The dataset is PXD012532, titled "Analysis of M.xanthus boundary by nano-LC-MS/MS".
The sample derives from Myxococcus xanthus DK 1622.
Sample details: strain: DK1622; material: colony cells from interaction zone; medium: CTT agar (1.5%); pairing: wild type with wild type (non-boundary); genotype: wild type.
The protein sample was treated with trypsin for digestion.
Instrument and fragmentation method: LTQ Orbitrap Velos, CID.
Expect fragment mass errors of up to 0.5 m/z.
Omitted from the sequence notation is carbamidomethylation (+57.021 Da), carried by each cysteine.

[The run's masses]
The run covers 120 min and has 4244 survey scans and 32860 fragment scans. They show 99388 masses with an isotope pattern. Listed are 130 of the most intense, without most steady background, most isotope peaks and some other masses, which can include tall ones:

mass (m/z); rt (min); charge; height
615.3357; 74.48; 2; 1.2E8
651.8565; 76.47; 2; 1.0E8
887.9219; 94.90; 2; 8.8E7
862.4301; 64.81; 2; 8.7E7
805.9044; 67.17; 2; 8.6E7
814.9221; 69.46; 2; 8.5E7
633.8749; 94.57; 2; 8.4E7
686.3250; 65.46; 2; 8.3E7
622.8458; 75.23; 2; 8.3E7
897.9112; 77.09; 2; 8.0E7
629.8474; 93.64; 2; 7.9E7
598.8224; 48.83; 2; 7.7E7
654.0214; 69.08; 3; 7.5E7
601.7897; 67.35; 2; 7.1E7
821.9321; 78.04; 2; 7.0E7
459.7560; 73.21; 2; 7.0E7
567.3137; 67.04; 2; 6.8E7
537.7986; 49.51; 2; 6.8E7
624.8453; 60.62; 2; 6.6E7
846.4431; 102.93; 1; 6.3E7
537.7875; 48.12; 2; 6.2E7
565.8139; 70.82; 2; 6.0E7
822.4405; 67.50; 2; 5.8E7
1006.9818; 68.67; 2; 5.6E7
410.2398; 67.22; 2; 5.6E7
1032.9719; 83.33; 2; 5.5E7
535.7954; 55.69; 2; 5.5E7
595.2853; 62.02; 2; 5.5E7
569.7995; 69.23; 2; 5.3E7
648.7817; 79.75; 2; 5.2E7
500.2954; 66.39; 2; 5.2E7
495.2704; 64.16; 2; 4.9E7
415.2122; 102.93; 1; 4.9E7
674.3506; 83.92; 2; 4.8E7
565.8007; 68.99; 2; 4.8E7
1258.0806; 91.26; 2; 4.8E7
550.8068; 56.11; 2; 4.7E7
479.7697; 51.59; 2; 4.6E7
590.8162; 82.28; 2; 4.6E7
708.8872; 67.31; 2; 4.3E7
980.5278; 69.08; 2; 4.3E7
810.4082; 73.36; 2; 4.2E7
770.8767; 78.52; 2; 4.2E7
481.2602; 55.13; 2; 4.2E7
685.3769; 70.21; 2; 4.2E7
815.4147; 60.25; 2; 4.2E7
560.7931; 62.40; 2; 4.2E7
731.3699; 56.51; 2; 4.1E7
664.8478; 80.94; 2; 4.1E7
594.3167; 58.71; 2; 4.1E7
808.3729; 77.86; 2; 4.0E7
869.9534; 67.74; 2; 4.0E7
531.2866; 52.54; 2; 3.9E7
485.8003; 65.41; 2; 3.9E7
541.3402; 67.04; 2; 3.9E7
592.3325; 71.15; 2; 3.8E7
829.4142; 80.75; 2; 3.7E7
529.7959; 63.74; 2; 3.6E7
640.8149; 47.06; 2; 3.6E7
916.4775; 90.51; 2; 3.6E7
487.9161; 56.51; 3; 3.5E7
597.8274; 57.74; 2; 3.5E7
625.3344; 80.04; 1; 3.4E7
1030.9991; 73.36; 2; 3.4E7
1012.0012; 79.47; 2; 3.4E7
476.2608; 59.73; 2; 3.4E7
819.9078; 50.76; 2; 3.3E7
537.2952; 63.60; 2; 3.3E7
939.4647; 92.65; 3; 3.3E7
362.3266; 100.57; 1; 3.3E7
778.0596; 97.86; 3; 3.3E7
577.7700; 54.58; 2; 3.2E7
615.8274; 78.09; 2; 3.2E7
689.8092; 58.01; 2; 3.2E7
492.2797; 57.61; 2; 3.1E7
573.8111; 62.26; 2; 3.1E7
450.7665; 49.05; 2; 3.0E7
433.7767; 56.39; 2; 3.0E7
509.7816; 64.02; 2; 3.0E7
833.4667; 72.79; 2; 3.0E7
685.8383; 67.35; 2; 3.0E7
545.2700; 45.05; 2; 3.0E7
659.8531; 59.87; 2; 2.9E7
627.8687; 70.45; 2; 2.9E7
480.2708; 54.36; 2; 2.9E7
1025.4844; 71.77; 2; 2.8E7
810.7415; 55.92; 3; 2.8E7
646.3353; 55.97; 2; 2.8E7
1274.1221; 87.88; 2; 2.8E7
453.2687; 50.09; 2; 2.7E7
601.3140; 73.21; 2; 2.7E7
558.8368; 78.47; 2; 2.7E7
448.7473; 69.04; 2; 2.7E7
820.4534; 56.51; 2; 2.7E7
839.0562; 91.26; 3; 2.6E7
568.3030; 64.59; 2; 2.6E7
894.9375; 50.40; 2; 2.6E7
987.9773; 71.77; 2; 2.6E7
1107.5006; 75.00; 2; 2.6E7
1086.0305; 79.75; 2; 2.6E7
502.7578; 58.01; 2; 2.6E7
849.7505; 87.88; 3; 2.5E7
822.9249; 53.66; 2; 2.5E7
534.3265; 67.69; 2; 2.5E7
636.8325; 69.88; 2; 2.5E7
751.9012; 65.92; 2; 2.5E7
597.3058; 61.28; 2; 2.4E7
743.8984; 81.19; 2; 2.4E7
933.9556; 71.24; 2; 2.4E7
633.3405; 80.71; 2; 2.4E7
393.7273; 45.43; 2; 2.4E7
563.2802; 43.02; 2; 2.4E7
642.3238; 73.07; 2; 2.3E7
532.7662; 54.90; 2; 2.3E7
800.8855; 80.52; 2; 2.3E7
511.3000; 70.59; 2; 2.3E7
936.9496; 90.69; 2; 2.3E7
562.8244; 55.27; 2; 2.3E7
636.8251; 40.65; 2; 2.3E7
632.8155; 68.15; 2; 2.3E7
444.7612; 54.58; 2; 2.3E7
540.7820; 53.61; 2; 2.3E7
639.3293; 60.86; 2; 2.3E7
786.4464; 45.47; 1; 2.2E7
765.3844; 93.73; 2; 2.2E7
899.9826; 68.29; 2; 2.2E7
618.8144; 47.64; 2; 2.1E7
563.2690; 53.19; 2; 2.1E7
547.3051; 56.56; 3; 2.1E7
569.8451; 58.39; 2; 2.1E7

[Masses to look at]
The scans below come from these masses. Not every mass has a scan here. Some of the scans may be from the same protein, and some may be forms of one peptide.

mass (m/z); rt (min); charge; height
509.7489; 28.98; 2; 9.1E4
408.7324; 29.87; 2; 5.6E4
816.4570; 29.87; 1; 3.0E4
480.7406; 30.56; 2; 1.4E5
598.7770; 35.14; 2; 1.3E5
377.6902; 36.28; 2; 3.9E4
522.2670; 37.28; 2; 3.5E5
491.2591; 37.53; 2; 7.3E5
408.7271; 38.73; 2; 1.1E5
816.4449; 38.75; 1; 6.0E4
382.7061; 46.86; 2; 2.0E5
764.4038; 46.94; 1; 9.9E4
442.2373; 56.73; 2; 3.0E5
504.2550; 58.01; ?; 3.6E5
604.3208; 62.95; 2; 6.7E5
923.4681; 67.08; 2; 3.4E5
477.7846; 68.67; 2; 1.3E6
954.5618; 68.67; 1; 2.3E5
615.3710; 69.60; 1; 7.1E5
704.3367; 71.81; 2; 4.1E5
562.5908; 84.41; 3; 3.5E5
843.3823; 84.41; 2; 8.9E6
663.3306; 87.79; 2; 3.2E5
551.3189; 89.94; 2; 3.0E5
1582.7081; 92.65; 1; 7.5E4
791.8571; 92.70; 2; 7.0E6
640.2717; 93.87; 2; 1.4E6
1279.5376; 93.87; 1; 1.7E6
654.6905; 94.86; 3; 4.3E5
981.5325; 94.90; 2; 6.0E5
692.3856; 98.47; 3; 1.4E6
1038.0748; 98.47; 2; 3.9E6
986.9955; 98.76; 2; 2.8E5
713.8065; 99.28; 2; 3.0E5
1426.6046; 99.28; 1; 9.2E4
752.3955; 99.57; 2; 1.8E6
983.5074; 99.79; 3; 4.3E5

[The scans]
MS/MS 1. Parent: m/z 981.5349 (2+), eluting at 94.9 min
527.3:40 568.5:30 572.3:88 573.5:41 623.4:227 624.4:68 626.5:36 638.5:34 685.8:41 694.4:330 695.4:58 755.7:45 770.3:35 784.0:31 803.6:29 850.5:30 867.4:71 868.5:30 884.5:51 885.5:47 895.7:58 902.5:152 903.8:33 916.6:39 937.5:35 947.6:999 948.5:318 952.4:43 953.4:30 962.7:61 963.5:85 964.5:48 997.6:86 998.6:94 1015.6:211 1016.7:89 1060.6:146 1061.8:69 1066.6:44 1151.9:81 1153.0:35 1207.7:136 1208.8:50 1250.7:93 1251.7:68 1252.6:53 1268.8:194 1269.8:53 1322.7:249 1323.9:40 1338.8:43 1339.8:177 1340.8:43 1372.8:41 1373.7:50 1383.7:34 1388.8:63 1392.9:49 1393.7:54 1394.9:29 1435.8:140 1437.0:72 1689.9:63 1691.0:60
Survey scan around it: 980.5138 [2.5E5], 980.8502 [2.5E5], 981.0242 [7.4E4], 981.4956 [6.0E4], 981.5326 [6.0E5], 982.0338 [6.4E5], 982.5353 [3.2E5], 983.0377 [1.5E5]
Putative peptide: VLTNVIDFLPGVAPYESK (confident, 99%)
Peaks accounted for: b5 527.3, y5 623.4, y5+i 624.4, y6 694.4, y6+i 695.4, y8 850.5, b8-18 884.5, b8 902.5, y9 947.6, y9+i 948.5, b9-18 997.6, b9-17 998.6, b9 1015.6, b9+i 1016.7, y10 1060.6, y10+i 1061.8, y11 1207.7, y11+i 1208.8, b12-18 1250.7, b12 1268.8, b12+i 1269.8, y12 1322.7, y12+i 1323.9, b13 1339.8, b13+i 1340.8, y13 1435.8

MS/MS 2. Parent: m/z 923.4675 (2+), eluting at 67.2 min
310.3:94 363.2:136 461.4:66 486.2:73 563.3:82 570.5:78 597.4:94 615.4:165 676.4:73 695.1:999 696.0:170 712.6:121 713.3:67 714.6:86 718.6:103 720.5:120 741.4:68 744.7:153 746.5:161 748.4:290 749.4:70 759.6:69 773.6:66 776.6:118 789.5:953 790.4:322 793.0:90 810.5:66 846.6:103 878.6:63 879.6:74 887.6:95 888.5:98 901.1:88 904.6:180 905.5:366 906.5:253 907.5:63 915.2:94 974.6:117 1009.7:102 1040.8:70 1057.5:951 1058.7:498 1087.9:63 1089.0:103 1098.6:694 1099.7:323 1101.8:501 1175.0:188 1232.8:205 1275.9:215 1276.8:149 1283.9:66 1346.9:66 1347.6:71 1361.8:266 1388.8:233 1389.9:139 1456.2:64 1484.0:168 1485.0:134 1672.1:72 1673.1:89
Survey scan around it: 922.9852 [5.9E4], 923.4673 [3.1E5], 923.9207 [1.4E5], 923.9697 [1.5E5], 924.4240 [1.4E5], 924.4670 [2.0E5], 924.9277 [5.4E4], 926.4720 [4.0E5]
Putative peptide: LNYSNRPPDLIAEGMR (confident, 99%)
Peaks accounted for: y3 or a3 363.2, b4-17 461.4, y5 563.3, y6 676.4, a6 720.5, b6 748.4, b6+i 749.4, y7 789.5, y7+i 790.4, y8-17 887.6, y8 904.6, b9 1057.5, b9+i 1058.7, y10 1098.6, y10+i 1099.7, b11 1283.9

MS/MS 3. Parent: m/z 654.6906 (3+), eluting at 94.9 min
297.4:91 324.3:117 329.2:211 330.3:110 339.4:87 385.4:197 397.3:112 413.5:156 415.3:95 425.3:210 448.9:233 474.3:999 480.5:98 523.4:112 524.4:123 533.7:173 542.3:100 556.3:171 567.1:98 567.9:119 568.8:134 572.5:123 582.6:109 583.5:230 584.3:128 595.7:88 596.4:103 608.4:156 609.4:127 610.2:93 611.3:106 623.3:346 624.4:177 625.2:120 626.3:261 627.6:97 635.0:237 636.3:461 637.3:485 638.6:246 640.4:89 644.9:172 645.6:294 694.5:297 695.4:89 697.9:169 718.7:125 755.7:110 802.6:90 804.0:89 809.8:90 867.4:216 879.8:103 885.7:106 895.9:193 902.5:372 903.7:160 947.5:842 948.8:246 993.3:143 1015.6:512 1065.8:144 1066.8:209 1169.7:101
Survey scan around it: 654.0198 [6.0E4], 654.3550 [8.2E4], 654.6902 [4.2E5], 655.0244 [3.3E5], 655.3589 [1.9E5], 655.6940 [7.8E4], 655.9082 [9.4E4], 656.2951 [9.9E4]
Same neutral mass as scan 1, in a different charge state and at about the same time. Recurring here: that scan's b8, b9, y5, y6 and y9.
Putative peptide: VLTNVIDFLPGVAPYESK (confident, 99%)
Peaks accounted for: y9(2+) 474.3, y5 623.3, y5+i 624.4, b12(2+) 635.0, b6 640.4, y6 694.5, y6+i 695.4, b8 902.5, y9 947.5, b9 1015.6, b11 1169.7

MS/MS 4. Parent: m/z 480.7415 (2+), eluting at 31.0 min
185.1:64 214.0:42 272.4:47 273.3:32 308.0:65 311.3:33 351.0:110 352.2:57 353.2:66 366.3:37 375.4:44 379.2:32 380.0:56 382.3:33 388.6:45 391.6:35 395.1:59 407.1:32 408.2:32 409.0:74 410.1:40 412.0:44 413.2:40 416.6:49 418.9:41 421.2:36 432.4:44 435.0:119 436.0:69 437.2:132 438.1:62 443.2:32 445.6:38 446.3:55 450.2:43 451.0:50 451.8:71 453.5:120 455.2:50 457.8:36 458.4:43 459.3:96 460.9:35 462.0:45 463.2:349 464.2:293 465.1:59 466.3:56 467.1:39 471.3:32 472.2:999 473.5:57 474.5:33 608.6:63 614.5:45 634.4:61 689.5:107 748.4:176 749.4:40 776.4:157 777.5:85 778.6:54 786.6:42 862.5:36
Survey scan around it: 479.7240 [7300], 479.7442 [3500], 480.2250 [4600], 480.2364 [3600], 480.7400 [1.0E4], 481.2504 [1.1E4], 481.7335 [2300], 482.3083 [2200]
Putative peptide: LASGADAAER (probable, 95%)
Peaks accounted for: b2 185.1, b4-18 311.3, y4 446.3, precursor-18(2+) 472.2, y7 689.5, y8 776.4, y8+i 777.5

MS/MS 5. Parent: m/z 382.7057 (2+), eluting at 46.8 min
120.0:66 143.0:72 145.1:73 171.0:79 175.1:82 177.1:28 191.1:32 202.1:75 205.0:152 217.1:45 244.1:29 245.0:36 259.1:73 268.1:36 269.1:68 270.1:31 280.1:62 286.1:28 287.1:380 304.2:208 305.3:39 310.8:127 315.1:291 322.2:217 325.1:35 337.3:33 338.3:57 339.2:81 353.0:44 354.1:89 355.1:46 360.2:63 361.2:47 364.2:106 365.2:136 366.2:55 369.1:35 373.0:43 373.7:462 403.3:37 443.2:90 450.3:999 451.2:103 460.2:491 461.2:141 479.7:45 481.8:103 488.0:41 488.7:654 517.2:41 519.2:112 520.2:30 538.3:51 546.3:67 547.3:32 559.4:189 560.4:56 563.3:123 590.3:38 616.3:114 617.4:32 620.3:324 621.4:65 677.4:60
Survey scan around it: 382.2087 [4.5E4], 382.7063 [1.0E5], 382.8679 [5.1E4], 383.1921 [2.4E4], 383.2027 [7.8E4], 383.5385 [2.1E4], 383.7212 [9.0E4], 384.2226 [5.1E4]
Putative peptide: SGGIQFR (confident, 99%)
Peaks accounted for: immonium F 120.0, b2 145.1, y1 175.1, b3 202.1, y2-18 304.2, y5(2+) 310.8, b4 315.1, y2 322.2, y6(2+) 339.2, precursor-18(2+) 373.7, b5 443.2, y3 450.3, y3+i 451.2, y4-17 546.3, y4-17+i 547.3, y4 563.3, b6 590.3, y5 620.3, y5+i 621.4, y6 677.4

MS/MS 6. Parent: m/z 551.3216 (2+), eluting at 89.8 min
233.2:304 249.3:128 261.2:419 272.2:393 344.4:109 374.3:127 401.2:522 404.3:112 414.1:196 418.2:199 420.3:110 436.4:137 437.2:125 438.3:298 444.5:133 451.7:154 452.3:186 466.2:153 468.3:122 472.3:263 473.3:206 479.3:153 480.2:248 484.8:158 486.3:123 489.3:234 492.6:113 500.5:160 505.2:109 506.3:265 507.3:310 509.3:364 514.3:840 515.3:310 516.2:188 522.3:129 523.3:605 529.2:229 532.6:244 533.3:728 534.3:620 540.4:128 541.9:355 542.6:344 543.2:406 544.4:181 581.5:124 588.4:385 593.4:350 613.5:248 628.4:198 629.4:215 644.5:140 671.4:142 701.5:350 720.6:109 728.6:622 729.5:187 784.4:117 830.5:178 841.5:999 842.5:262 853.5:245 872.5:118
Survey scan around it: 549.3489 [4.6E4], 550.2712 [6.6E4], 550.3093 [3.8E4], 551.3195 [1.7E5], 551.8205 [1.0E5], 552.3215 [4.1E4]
Putative peptide: FLLDVLEPR (confident, 99%)
Peaks accounted for: a2 233.2, b2 261.2, y2 272.2, b3 374.3, y3 401.2, b4 489.3, y4 514.3, y4+i 515.3, precursor-18(2+) 542.6, b5 588.4, y5 613.5, b6 701.5, y6 728.6, y6+i 729.5, b7 830.5, y7 841.5, y7+i 842.5

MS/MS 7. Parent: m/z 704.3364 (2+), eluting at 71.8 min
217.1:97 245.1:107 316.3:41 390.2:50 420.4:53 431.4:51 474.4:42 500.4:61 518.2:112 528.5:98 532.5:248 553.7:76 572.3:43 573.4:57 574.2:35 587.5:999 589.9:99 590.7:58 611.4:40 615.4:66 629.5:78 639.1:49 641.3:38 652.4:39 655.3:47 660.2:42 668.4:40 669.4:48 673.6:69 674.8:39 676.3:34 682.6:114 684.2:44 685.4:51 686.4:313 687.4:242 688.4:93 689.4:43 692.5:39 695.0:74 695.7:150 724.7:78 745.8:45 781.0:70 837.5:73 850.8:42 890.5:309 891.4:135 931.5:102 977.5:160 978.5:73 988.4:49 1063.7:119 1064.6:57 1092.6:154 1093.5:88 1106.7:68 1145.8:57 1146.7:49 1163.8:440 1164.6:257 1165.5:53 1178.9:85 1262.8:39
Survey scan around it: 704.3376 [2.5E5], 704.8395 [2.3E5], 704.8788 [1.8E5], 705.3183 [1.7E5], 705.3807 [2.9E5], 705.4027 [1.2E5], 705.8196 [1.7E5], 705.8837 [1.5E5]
Putative peptide: MIADSPEMIAAMK (confident, 99%)
Peaks accounted for: a2 217.1, b2 245.1, b3 316.3, y4 420.4, b5-18 500.4, b5 518.2, b6 615.4, precursor-18(2+) 695.7, y8 890.5, y8+i 891.4, y9 977.5, y9+i 978.5, b9 988.4, y10 1092.6, y10+i 1093.5, y11 1163.8

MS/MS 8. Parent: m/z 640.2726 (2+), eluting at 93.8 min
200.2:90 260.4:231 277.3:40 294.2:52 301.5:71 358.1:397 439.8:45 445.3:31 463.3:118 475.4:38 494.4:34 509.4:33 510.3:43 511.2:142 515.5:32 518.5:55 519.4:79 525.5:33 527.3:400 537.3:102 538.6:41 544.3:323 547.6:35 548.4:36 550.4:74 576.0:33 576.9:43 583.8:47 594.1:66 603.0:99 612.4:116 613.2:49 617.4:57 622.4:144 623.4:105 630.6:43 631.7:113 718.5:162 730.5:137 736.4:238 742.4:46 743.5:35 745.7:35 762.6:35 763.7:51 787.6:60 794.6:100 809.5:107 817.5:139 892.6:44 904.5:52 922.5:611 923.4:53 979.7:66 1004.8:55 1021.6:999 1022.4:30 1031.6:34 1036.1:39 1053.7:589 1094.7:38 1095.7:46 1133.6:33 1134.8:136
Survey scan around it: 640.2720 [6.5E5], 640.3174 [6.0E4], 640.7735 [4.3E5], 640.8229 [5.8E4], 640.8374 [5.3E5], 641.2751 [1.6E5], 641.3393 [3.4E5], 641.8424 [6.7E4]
Putative peptide: EGFESWWGPQG (confident, 99%)
Peaks accounted for: y4 358.1, b4-18 445.3, b4 463.3, y5-17 527.3, y5 544.3, b5 550.4, y6 730.5, b6 736.4, y7 817.5, b7-18 904.5, b7 922.5, b7+i 923.4, y10-17 1133.6

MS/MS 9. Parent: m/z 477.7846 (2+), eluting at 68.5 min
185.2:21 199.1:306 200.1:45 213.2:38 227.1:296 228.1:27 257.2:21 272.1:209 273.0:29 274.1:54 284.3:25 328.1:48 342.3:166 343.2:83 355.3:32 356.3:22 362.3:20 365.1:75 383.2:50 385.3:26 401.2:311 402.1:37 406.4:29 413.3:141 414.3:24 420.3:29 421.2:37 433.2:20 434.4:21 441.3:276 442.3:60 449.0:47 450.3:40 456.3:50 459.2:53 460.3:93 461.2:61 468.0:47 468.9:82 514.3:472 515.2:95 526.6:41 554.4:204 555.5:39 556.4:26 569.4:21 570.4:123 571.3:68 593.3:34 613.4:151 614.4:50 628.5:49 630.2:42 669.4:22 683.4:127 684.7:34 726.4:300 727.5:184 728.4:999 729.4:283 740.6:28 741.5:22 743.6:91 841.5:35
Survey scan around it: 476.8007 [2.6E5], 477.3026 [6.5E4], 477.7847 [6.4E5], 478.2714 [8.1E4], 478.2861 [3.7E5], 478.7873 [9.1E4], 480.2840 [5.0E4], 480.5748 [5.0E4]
Relative to scan 6, the neutral mass is about 147.07 Da lighter. Shared peaks include scan 6's y2, y3, y4, y5, y6 and y7. Moved by the same mass: that scan's b3 to 227.1 (b2 here), b4 to 342.3 (b3 here), b5 to 441.3 (b4 here), b6 to 554.4 (b5 here), b7 to 683.4 (b6 here).
Putative peptide: LLDVLEPR (probable, 90%); or LIDVIEPR (unlikely, 5%)
Fragments explained for the leading candidate: a2 199.1, b2 227.1, y2 272.1, b3 342.3, y3-18 383.2, y3 401.2, y3+i 402.1, a4 413.3, b4 441.3, b4+i 442.3, precursor-18(2+) 468.9, y4 514.3, y4+i 515.2, b5 554.4, b5+i 555.5, y5 613.4, y5+i 614.4, b6 683.4, y6 728.4, y6+i 729.4, y7 841.5

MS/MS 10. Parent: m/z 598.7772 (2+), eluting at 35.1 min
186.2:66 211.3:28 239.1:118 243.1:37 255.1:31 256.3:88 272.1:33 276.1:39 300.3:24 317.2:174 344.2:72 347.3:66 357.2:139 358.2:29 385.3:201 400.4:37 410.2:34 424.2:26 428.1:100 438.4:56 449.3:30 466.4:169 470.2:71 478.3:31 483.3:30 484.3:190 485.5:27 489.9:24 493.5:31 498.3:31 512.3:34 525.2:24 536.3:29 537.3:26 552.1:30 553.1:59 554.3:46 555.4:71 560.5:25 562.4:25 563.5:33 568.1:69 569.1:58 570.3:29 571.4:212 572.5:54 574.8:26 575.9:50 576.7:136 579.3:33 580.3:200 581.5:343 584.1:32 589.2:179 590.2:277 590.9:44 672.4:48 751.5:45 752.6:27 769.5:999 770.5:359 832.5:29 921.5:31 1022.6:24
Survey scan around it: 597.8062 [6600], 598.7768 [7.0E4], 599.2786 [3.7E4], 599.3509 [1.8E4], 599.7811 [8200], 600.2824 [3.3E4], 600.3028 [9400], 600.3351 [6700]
Putative peptide: (pyro)-QMGQPTSHATR (confident, 99%)
Peaks accounted for: b2 243.1, a3 272.1, b3 300.3, y3 347.3, y7(2+) 385.3, b4-18 410.2, b4 428.1, y8(2+) 449.3, y4-18 466.4, y4 484.3, y4+i 485.5, y5 571.4, y5+i 572.5, y6 672.4, y7-18 751.5, y7-18+i 752.6, y7 769.5, y7+i 770.5, b8-18 832.5, b9 921.5, b10 1022.6

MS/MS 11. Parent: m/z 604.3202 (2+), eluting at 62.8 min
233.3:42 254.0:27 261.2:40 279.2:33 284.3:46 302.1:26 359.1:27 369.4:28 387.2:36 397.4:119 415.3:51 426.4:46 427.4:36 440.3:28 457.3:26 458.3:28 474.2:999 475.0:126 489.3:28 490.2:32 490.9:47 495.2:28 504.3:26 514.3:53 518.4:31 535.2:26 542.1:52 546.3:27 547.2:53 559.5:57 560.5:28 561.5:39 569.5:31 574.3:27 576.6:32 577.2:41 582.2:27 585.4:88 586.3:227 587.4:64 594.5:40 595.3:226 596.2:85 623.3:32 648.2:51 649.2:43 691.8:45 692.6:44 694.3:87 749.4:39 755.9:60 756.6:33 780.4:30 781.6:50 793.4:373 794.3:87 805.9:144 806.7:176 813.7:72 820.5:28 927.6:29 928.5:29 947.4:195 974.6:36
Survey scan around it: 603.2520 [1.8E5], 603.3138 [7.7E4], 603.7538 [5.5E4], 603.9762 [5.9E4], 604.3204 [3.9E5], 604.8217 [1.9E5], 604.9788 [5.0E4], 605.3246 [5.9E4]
Against scan 3, this peptide measures about 754.42 Da lighter. Shared peaks include that scan's y5, y6, y9 and y9(2+). Shifted by that mass: that scan's b9 to 261.2 (b2 here), b11 to 415.3 (b4 here).
Putative peptide: FLPGVAPYESK (probable, 90%)
Peaks accounted for: b2 261.2, a4 387.2, y7(2+) or b4-18 397.4, b4 415.3, y9(2+) 474.2, b5 514.3, b6 585.4, precursor-18(2+) 595.3, y5 623.3, y6 694.3, y7 793.4, y7+i 794.3, y9 947.4, b9 974.6

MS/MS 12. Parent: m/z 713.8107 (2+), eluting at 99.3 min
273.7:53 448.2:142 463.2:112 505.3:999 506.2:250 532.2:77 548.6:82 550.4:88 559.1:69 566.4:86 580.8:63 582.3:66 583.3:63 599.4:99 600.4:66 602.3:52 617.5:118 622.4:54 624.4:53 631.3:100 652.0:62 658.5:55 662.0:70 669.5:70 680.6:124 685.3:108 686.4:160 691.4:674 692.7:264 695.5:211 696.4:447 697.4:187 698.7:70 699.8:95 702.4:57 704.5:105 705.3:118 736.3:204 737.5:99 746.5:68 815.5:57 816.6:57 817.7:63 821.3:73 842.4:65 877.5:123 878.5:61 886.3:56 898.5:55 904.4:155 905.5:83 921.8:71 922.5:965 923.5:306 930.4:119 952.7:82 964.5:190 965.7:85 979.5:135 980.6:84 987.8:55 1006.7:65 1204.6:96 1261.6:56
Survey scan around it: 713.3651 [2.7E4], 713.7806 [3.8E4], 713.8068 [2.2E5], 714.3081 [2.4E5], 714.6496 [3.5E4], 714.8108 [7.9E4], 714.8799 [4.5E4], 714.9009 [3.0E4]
Compared with scan 8, this peptide measures about 147.08 Da heavier. The peaks in common include scan 8's b4, b5, b6 and b7. Moved by the same mass: scan 8's y4 to 505.3 (y5 here), y5 to 691.4 (y6 here), y6 to 877.5 (y7 here), y7 to 964.5 (y8 here).
Putative peptide: EGFESWWGPQGF (confident, 99%)
Peaks accounted for: y4 448.2, b4 463.2, y5 505.3, y5+i 506.2, b5-18 532.2, b5 550.4, y6 691.4, b6 736.3, b6+i 737.5, y7 877.5, y7+i 878.5, b7-18 904.4, b7-18+i 905.5, b7 922.5, b7+i 923.5, y8 964.5, y8+i 965.7, b8 979.5, b8+i 980.6, b10 1204.6, b11 1261.6

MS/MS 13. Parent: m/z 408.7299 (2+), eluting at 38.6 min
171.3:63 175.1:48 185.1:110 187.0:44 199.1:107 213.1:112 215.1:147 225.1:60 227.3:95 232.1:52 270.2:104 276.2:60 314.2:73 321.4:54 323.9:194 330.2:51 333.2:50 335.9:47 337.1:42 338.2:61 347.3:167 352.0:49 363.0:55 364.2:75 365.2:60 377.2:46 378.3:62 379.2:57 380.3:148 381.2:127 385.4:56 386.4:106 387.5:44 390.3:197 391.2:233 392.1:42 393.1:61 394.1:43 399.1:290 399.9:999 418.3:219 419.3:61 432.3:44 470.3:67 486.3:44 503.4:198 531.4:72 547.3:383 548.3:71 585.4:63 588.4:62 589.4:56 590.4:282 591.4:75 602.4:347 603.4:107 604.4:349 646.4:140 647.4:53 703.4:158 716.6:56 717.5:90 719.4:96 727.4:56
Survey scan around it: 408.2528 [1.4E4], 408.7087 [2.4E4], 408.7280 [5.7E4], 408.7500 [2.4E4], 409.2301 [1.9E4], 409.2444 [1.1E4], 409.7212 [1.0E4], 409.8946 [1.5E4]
Putative peptide: LGVEAATR (confident, 99%)
Peaks accounted for: b2 171.3, y1 175.1, b3 270.2, y2 276.2, y6(2+) 323.9, y3-17 330.2, y3 347.3, precursor-18(2+) 399.9, y4 418.3, y4+i 419.3, b5 470.3, y5 547.3, y5+i 548.3, y6 646.4, y6+i 647.4, y7 703.4

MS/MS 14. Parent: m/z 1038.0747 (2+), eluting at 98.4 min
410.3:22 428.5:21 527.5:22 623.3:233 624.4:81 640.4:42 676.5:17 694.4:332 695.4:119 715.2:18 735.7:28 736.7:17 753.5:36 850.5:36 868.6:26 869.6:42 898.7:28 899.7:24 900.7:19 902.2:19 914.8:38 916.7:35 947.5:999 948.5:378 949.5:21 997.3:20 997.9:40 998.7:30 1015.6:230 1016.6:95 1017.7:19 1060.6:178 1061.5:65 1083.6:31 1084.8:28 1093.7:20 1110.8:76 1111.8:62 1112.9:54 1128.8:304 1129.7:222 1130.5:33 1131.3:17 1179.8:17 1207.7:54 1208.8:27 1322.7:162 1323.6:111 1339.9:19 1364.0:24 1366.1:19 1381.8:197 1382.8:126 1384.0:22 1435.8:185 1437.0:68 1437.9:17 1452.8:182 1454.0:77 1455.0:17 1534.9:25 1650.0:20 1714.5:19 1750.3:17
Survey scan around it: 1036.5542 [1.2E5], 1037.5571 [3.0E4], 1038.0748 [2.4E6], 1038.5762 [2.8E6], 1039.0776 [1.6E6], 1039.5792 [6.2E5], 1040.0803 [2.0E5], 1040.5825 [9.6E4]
Compared with scan 1, the neutral mass is about 113.08 Da heavier. The peaks in common include scan 1's y5, y6, y8, y9, y10, y12 and y13. Shifted by that mass: that scan's b5 to 640.4 (b6 here), b8 to 1015.6 (b9 here), b9 to 1128.8 (b10 here), b12 to 1381.8 (b13 here), b13 to 1452.8 (b14 here).
Putative peptide: LVLTNVIDFLPGVAPYESK (confident, 99%)
Peaks accounted for: y5 623.3, y5+i 624.4, b6 640.4, y6 694.4, y6+i 695.4, b7 753.5, y8 850.5, b8 868.6, y9 947.5, y9+i 948.5, b9 1015.6, b9+i 1016.6, y10 1060.6, y10+i 1061.5, b10-18 1110.8, b10 1128.8, b10+i 1129.7, y12 1322.7, y12+i 1323.6, b13 1381.8, b13+i 1382.8, y13 1435.8, b14 1452.8, b14+i 1454.0, y14 1534.9

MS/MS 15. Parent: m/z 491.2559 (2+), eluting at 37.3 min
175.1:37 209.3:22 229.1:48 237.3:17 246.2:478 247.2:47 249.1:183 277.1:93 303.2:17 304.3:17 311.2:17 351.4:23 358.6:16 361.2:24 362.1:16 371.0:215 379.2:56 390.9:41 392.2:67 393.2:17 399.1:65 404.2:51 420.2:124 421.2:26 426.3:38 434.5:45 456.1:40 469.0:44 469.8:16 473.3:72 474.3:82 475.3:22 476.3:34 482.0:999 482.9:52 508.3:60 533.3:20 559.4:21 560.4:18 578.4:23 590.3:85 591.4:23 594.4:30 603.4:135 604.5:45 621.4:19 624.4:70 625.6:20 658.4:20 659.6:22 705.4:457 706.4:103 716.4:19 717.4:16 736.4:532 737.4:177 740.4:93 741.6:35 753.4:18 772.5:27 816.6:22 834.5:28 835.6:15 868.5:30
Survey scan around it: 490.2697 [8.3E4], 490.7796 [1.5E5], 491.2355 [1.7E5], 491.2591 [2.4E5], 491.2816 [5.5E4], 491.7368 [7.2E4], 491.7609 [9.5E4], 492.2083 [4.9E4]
Putative peptide: AAVHELDAR (possible, 60%); or AAVHEIDAR (unlikely, 35%)
Fragments explained for the leading candidate: y1 175.1, y2 246.2, y6(2+) 371.0, b4 379.2, y7(2+) 420.2, y4 474.3, y4+i 475.3, precursor-18(2+) 482.0, b5 508.3, y5 or b6-18 603.4, b7 736.4, b7+i 737.4, y6 740.4, y6+i 741.6

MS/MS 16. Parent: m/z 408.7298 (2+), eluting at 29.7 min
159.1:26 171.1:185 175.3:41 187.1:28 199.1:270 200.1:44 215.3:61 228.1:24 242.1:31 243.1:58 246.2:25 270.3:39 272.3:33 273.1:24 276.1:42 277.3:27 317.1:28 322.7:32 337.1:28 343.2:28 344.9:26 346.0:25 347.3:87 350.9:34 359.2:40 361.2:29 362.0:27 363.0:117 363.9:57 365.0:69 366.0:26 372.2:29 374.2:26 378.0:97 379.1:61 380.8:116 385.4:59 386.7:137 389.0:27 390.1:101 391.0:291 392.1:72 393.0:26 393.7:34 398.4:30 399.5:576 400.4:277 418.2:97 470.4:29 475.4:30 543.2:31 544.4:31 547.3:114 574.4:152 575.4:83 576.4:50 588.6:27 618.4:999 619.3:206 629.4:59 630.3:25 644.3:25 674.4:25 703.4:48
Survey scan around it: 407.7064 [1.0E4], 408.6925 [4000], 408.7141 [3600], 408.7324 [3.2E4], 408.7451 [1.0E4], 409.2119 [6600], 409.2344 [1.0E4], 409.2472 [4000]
The same precursor as scan 13, but 9 min earlier. Shared peaks include scan 13's b2, b3, y1, y2, y3, y4, y5 and y7.
Putative peptide: LGVEAATR (confident, 99%)
Peaks accounted for: b2 171.1, y1 175.3, a3 242.1, b3 270.3, y2 276.1, y3 347.3, precursor-18(2+) 399.5, y4 418.2, y5 547.3, y6-17 629.4, y6-17+i 630.3, y7 703.4

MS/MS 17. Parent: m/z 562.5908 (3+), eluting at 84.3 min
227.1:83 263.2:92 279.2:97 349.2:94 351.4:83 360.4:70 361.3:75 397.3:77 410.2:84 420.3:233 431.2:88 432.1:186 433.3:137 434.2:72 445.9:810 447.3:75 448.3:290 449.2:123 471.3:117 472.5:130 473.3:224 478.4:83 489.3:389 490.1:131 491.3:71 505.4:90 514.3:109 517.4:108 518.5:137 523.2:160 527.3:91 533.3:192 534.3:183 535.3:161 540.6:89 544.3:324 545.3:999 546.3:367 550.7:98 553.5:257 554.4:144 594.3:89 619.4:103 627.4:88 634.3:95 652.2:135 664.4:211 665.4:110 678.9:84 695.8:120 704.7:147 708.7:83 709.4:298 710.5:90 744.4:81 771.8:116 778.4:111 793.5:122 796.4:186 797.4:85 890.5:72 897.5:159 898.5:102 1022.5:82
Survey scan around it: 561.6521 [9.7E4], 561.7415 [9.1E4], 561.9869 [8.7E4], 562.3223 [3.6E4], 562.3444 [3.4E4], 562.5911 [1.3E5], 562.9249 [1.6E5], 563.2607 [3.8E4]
Compared with scan 7, the neutral mass is about 278.09 Da heavier. Shared peaks include scan 7's y4 and y8. Shifted by that mass: scan 7's b2 to 523.2 (b4 here), b3 to 594.3 (b5 here), b5 to 796.4 (b7 here).
Putative peptide: YDMIADSPEMIAAMK (confident, 99%)
Peaks accounted for: b2 279.2, y3 349.2, y7(2+) 397.3, b3 410.2, y4 420.3, y8(2+) 445.9, b8(2+) 447.3, y9(2+) 489.3, b4 523.2, y5 533.3, b5 594.3, y6 664.4, y6+i 665.4, y13(2+) or b13(2+) 704.7, b6 709.4, b6+i 710.5, b7-18 778.4, y7 793.5, b7 796.4, b7+i 797.4, y8 890.5, b9 1022.5

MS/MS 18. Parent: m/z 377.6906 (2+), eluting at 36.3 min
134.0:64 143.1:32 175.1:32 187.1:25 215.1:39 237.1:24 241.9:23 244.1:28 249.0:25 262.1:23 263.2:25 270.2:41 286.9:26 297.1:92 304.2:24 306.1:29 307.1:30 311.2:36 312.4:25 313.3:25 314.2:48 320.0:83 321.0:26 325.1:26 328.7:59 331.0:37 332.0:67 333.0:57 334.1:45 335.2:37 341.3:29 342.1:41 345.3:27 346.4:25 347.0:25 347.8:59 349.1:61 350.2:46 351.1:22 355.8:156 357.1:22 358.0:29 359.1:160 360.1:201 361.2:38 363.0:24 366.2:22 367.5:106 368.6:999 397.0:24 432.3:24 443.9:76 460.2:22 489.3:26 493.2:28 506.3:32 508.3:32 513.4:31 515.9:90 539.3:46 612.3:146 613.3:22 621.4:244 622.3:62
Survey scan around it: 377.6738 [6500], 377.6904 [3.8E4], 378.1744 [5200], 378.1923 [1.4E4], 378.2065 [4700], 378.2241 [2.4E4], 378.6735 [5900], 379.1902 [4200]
Putative peptide: AAVHELD (possible, 45%); or AAVHEID (possible, 45%)
Fragments explained for the leading candidate: y1 134.0, b2 143.1, precursor-18(2+) 368.6, b5 508.3, y5 612.3, y5+i 613.3, b6 621.4, b6+i 622.3

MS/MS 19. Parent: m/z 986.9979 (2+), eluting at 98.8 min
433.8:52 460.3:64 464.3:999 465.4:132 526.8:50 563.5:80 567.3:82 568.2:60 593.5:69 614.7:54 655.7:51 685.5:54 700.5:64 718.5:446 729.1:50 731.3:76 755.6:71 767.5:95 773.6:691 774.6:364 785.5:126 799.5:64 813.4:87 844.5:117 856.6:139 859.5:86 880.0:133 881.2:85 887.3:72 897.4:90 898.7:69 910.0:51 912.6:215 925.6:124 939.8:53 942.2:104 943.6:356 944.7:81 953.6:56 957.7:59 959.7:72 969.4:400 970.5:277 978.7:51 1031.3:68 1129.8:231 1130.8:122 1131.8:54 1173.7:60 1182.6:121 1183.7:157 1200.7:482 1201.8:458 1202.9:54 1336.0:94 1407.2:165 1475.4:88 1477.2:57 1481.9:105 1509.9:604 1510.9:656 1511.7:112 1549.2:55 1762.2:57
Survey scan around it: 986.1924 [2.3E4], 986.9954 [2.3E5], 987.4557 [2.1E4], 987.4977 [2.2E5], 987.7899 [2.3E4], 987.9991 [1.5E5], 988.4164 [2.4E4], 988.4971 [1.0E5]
Putative peptide: FDYAAFEWGIPLVPYGK (confident, 99%)
Peaks accounted for: y4 464.3, y4+i 465.4, y5 563.5, y7-18 755.6, y7 773.6, y7+i 774.6, b7 844.5, y9 943.6, y9+i 944.7, y10 1129.8, y10+i 1130.8, b10-18 1182.6, b10 1200.7, b10+i 1201.8, a13 1481.9, b13 1509.9, b13+i 1510.9

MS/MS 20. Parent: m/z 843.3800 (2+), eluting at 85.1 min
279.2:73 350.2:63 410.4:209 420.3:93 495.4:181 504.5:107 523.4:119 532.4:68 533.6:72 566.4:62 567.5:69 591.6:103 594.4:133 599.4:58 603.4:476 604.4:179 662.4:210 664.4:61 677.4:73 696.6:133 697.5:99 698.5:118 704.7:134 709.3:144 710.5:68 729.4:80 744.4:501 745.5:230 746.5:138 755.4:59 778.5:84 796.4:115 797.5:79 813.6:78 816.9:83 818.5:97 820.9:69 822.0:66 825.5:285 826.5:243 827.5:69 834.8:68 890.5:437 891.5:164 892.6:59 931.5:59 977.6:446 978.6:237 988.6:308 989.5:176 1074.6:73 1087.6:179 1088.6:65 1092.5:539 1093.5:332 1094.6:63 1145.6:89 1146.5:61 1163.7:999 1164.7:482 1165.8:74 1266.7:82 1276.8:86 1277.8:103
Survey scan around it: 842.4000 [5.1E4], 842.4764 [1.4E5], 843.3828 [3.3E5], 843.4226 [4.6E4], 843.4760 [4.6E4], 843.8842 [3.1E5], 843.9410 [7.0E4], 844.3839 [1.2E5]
The same neutral mass as scan 17, in a different charge state. The peaks in common include scan 17's b4, b5, b6, b7, y4, y5, y6 and y8.
Putative peptide: YDMIADSPEMIAAMK (confident, 99%)
Peaks accounted for: b2 279.2, y4 420.3, b4 523.4, y5 533.6, a5 566.4, b5 594.4, y6 664.4, b6 709.3, b6+i 710.5, b7-18 778.5, b7 796.4, y8 890.5, y8+i 891.5, y9 977.6, y9+i 978.6, y10-18 1074.6, y10 1092.5, y10+i 1093.5, y11-18 1145.6, y11 1163.7, y11+i 1164.7, b11 1266.7, y12 1276.8

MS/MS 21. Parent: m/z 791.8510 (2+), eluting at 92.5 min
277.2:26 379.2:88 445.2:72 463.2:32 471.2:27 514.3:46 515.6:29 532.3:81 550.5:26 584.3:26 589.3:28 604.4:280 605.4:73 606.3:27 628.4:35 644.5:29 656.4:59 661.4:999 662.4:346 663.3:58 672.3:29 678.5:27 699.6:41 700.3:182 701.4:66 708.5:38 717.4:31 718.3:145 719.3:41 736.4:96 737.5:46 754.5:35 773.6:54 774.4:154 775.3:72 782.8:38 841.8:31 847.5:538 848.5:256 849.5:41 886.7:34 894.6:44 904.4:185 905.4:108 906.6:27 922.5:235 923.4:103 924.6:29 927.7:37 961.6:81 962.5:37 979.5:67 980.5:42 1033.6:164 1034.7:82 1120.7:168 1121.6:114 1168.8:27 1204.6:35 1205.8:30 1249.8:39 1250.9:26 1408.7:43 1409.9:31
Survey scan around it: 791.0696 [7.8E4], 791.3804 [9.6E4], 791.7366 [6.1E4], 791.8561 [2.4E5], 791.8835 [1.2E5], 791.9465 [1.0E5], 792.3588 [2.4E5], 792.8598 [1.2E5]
Relative to scan 12, the neutral mass is about 156.08 Da heavier. Recurring here: that scan's b4, b6, b7, b8 and b10. Shifted by that mass: scan 12's y4 to 604.4 (y5 here), y5 to 661.4 (y6 here), y6 to 847.5 (y7 here), y7 to 1033.6 (y8 here), y8 to 1120.7 (y9 here).
Putative peptide: EGFESWWGPQGFR (probable, 90%)
Peaks accounted for: y3 379.2, b4-18 445.2, b4 463.2, b5-18 532.3, y5 604.4, y5+i 605.4, y6-17 644.5, y6 661.4, y6+i 662.4, b6-18 718.3, b6-18+i 719.3, b6 736.4, b6+i 737.5, y7 847.5, y7+i 848.5, b7-18 904.4, b7-18+i 905.4, b7 922.5, b7+i 923.4, b8-18 961.6, b8-18+i 962.5, b8 979.5, b8+i 980.5, y8 1033.6, y8+i 1034.7, y9 1120.7, y9+i 1121.6, b10 1204.6, b10+i 1205.8, y10 1249.8, y10+i 1250.9, b12 1408.7

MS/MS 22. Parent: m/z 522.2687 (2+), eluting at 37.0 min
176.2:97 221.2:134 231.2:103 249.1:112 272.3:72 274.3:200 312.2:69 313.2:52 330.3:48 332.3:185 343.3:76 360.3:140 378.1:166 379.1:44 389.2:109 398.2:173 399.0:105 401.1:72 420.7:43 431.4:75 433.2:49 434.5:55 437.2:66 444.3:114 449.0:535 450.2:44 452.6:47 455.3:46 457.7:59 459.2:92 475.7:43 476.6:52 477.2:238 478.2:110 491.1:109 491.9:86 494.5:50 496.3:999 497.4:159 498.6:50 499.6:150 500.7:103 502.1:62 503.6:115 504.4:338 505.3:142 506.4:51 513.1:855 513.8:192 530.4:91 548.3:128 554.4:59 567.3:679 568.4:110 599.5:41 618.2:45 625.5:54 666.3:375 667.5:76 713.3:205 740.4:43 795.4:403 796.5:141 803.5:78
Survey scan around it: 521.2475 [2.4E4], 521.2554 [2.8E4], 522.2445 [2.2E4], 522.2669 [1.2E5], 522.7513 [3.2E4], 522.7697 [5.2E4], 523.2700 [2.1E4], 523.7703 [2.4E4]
Putative peptide: FTEVAPHSR (confident, 99%)
Peaks accounted for: a2 221.2, b2 249.1, b3 378.1, b3+i 379.1, y7(2+) 398.2, y8(2+) 449.0, b4-18 459.2, b4 477.2, y4 496.3, y4+i 497.4, precursor-18(2+) 513.1, b5 548.3, y5 567.3, y5+i 568.4, y6 666.3, y7 795.4, y7+i 796.5

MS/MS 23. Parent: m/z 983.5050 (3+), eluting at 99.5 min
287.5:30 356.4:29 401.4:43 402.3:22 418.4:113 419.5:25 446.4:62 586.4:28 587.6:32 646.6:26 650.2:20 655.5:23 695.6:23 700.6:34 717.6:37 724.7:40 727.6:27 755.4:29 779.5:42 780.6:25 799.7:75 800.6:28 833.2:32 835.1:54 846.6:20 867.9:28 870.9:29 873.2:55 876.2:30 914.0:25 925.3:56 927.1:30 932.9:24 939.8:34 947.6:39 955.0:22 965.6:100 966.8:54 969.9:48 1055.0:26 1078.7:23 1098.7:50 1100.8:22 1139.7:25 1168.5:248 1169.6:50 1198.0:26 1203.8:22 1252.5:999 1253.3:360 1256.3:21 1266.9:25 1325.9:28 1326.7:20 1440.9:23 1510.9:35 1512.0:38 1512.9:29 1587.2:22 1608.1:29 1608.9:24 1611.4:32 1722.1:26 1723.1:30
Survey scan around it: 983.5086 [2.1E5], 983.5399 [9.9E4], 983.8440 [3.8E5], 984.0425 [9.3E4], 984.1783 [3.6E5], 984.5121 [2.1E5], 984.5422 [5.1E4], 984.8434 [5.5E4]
Putative peptide: FAGGLPAPELFPLEAIAEAHAEALATEGR (probable, 90%)
Peaks accounted for: a5 418.4, b5 446.4, y6 646.6, y7 717.6, y15(2+) 755.4, y8 846.6, y18(2+) 925.3, b11 1100.8, y22(2+) 1168.5, y23(2+) 1203.8, y24(2+) 1252.5, y13 1325.9, y13+i 1326.7, b15 1510.9, b15+i 1512.0

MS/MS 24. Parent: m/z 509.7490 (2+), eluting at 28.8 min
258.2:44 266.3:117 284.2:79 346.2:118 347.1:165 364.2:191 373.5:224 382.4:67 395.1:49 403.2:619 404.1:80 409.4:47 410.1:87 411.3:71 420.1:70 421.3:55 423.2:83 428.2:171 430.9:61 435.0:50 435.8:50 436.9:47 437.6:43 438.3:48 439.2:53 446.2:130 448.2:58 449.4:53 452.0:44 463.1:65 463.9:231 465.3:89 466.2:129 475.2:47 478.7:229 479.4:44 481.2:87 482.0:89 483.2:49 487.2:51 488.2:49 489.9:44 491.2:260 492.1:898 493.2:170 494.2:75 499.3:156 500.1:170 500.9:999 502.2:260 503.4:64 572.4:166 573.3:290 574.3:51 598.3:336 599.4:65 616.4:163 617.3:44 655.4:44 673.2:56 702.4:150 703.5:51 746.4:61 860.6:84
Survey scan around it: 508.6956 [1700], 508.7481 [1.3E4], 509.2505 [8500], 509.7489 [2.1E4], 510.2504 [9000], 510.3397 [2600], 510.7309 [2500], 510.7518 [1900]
Putative peptide: GTGTEAVGGNR (confident, 99%)
Peaks accounted for: y3 346.2, y4 403.2, y4+i 404.1, b5-18 428.2, b5 446.2, y10(2+) 481.2, precursor-18(2+) 500.9, y5 502.2, y5+i 503.4, y6 573.3, y6+i 574.3, b7-18 598.3, b7-18+i 599.4, b7 616.4, b7+i 617.3, b8-18 655.4, b8 673.2, y7 702.4, y7+i 703.5, y9 860.6

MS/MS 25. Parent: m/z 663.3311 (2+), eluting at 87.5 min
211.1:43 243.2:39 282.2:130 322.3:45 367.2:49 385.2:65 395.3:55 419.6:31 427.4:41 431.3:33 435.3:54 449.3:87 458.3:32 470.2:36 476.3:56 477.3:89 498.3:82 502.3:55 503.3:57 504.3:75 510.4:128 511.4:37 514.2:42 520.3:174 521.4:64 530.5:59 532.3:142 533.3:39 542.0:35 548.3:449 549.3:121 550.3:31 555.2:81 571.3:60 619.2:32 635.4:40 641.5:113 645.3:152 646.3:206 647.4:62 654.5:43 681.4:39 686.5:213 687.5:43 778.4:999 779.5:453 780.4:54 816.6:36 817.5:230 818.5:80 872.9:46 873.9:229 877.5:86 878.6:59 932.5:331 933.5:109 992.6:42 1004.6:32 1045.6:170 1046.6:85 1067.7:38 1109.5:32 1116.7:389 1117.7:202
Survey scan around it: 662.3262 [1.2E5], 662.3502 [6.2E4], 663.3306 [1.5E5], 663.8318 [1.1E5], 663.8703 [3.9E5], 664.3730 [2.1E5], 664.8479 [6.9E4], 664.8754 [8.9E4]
Putative peptide: LGYDVPPFDFR (confident, 98%)
Peaks accounted for: y2 322.3, b4-18 431.3, b4 449.3, b5-18 530.5, b5 548.3, b5+i 549.3, b6 645.3, precursor-18(2+) 654.5, y5 681.4, y6 778.4, y6+i 779.5, y7 877.5, y7+i 878.6, y8 992.6, b9 1004.6

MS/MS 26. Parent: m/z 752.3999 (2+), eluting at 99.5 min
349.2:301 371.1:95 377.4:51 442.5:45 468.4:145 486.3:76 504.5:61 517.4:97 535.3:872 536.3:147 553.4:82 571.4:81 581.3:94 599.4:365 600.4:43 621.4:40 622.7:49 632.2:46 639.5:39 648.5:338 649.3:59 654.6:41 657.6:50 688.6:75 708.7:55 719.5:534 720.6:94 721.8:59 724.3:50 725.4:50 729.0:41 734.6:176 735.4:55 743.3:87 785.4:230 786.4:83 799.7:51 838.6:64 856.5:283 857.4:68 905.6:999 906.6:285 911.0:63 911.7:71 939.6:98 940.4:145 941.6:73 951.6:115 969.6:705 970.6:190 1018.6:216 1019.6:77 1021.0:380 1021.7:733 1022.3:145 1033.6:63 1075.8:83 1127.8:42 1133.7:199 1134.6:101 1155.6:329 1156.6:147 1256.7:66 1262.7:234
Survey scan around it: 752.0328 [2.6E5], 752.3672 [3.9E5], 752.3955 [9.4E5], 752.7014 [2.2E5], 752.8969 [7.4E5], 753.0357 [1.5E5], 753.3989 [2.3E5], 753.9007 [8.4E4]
Putative peptide: AGIEDIWALWTTK (confident, 99%)
Peaks accounted for: y3 349.2, b4 371.1, b5 486.3, y4-18 517.4, y4 535.3, y4+i 536.3, a6 571.4, b6-18 581.3, b6 599.4, b6+i 600.4, y5 648.5, y5+i 649.3, y11(2+) 688.6, y6 719.5, y6+i 720.6, precursor-18(2+) 743.3, b7 785.4, b7+i 786.4, b8-18 838.6, b8 856.5, b8+i 857.4, y7 905.6, y7+i 906.6, b9-18 951.6, b9 969.6, b9+i 970.6, y8 1018.6, y8+i 1019.6, y9 1133.7, y9+i 1134.6, b10 1155.6, b10+i 1156.6, b11 1256.7, y10 1262.7

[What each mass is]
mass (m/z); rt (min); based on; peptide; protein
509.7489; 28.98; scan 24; GTGTEAVGGNR; Outer membrane protein beta-barrel domain-containing protein (Q1D992)
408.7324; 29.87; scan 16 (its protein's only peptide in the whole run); LGVEAATR; TIGR02265 family protein (Q1D056) (rests on one peptide)
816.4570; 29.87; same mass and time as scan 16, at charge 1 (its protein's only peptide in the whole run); LGVEAATR; TIGR02265 family protein (Q1D056) (rests on one peptide)
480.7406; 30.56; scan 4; LASGADAAER; Outer membrane protein beta-barrel domain-containing protein (Q1D992)
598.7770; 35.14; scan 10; (pyro)-QMGQPTSHATR; Aha1 domain protein (Q1D8H6)
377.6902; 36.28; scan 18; AAVHELD (I or L uncertain); Aha1 domain protein (Q1D8H6)
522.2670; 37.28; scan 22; FTEVAPHSR; Aha1 domain protein (Q1D8H6)
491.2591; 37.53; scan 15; AAVHELDAR (I or L uncertain); Aha1 domain protein (Q1D8H6)
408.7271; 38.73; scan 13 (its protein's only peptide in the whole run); LGVEAATR; TIGR02265 family protein (Q1D056) (rests on one peptide)
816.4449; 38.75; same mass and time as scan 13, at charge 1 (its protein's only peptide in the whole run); LGVEAATR; TIGR02265 family protein (Q1D056) (rests on one peptide)
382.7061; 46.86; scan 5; SGGIQFR; Outer membrane protein beta-barrel domain-containing protein (Q1D992)
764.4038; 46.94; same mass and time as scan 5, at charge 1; SGGIQFR; Outer membrane protein beta-barrel domain-containing protein (Q1D992)
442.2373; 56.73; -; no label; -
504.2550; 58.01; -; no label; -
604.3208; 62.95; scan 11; FLPGVAPYESK; Aha1 domain protein (Q1D8H6)
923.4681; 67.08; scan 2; LNYSNRPPDLIAEGMR; Aminotransferase, class I and II family protein (Q1DFS9)
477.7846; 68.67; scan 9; LLDVLEPR; Outer membrane protein beta-barrel domain-containing protein (Q1D992)
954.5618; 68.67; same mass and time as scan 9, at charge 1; LLDVLEPR; Outer membrane protein beta-barrel domain-containing protein (Q1D992)
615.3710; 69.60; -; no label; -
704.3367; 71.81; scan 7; MIADSPEMIAAMK; Aha1 domain protein (Q1D8H6)
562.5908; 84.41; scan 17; YDMIADSPEMIAAMK; Aha1 domain protein (Q1D8H6)
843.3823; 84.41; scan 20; YDMIADSPEMIAAMK; Aha1 domain protein (Q1D8H6)
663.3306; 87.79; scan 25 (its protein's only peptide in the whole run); LGYDVPPFDFR; Sphingosine-1-phosphate lyase (Q1D8D2) (rests on one peptide)
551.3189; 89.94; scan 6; FLLDVLEPR; Outer membrane protein beta-barrel domain-containing protein (Q1D992)
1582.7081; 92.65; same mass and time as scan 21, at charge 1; EGFESWWGPQGFR; Aha1 domain protein (Q1D8H6)
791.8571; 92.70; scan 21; EGFESWWGPQGFR; Aha1 domain protein (Q1D8H6)
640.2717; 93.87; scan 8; EGFESWWGPQG; Aha1 domain protein (Q1D8H6)
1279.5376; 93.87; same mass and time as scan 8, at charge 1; EGFESWWGPQG; Aha1 domain protein (Q1D8H6)
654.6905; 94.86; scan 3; VLTNVIDFLPGVAPYESK; Aha1 domain protein (Q1D8H6)
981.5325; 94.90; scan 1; VLTNVIDFLPGVAPYESK; Aha1 domain protein (Q1D8H6)
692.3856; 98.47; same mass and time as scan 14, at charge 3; LVLTNVIDFLPGVAPYESK; Aha1 domain protein (Q1D8H6)
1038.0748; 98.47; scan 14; LVLTNVIDFLPGVAPYESK; Aha1 domain protein (Q1D8H6)
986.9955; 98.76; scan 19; FDYAAFEWGIPLVPYGK; Outer membrane protein beta-barrel domain-containing protein (Q1D992)
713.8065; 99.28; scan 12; EGFESWWGPQGF; Aha1 domain protein (Q1D8H6)
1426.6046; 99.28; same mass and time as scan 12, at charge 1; EGFESWWGPQGF; Aha1 domain protein (Q1D8H6)
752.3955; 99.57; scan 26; AGIEDIWALWTTK; Aha1 domain protein (Q1D8H6)
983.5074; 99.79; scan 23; FAGGLPAPELFPLEAIAEAHAEALATEGR; Aminotransferase, class I and II family protein (Q1DFS9)

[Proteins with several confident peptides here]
- Scans 1, 3, 7, 8, 10, 11, 12, 14, 15, 17, 18, 20, 21, 22 and 26: 13 peptides of Aha1 domain protein (MXAN_2836, Q1D8H6). These scans cover residues 16-50, 57-82 and 85-112 of its 158 residues.
- Scans 2 and 23: 2 peptides of Aminotransferase, class I and II family protein (MXAN_0212, Q1DFS9). These scans cover residues 45-73 and 380-395 of its 406 residues.
- Scans 4, 5, 6, 9, 19 and 24: 6 peptides of Outer membrane protein beta-barrel domain-containing protein (MXAN_2562, Q1D992). These scans cover residues 55-61, 124-133, 149-165, 178-188 and 204-212 of its 260 residues.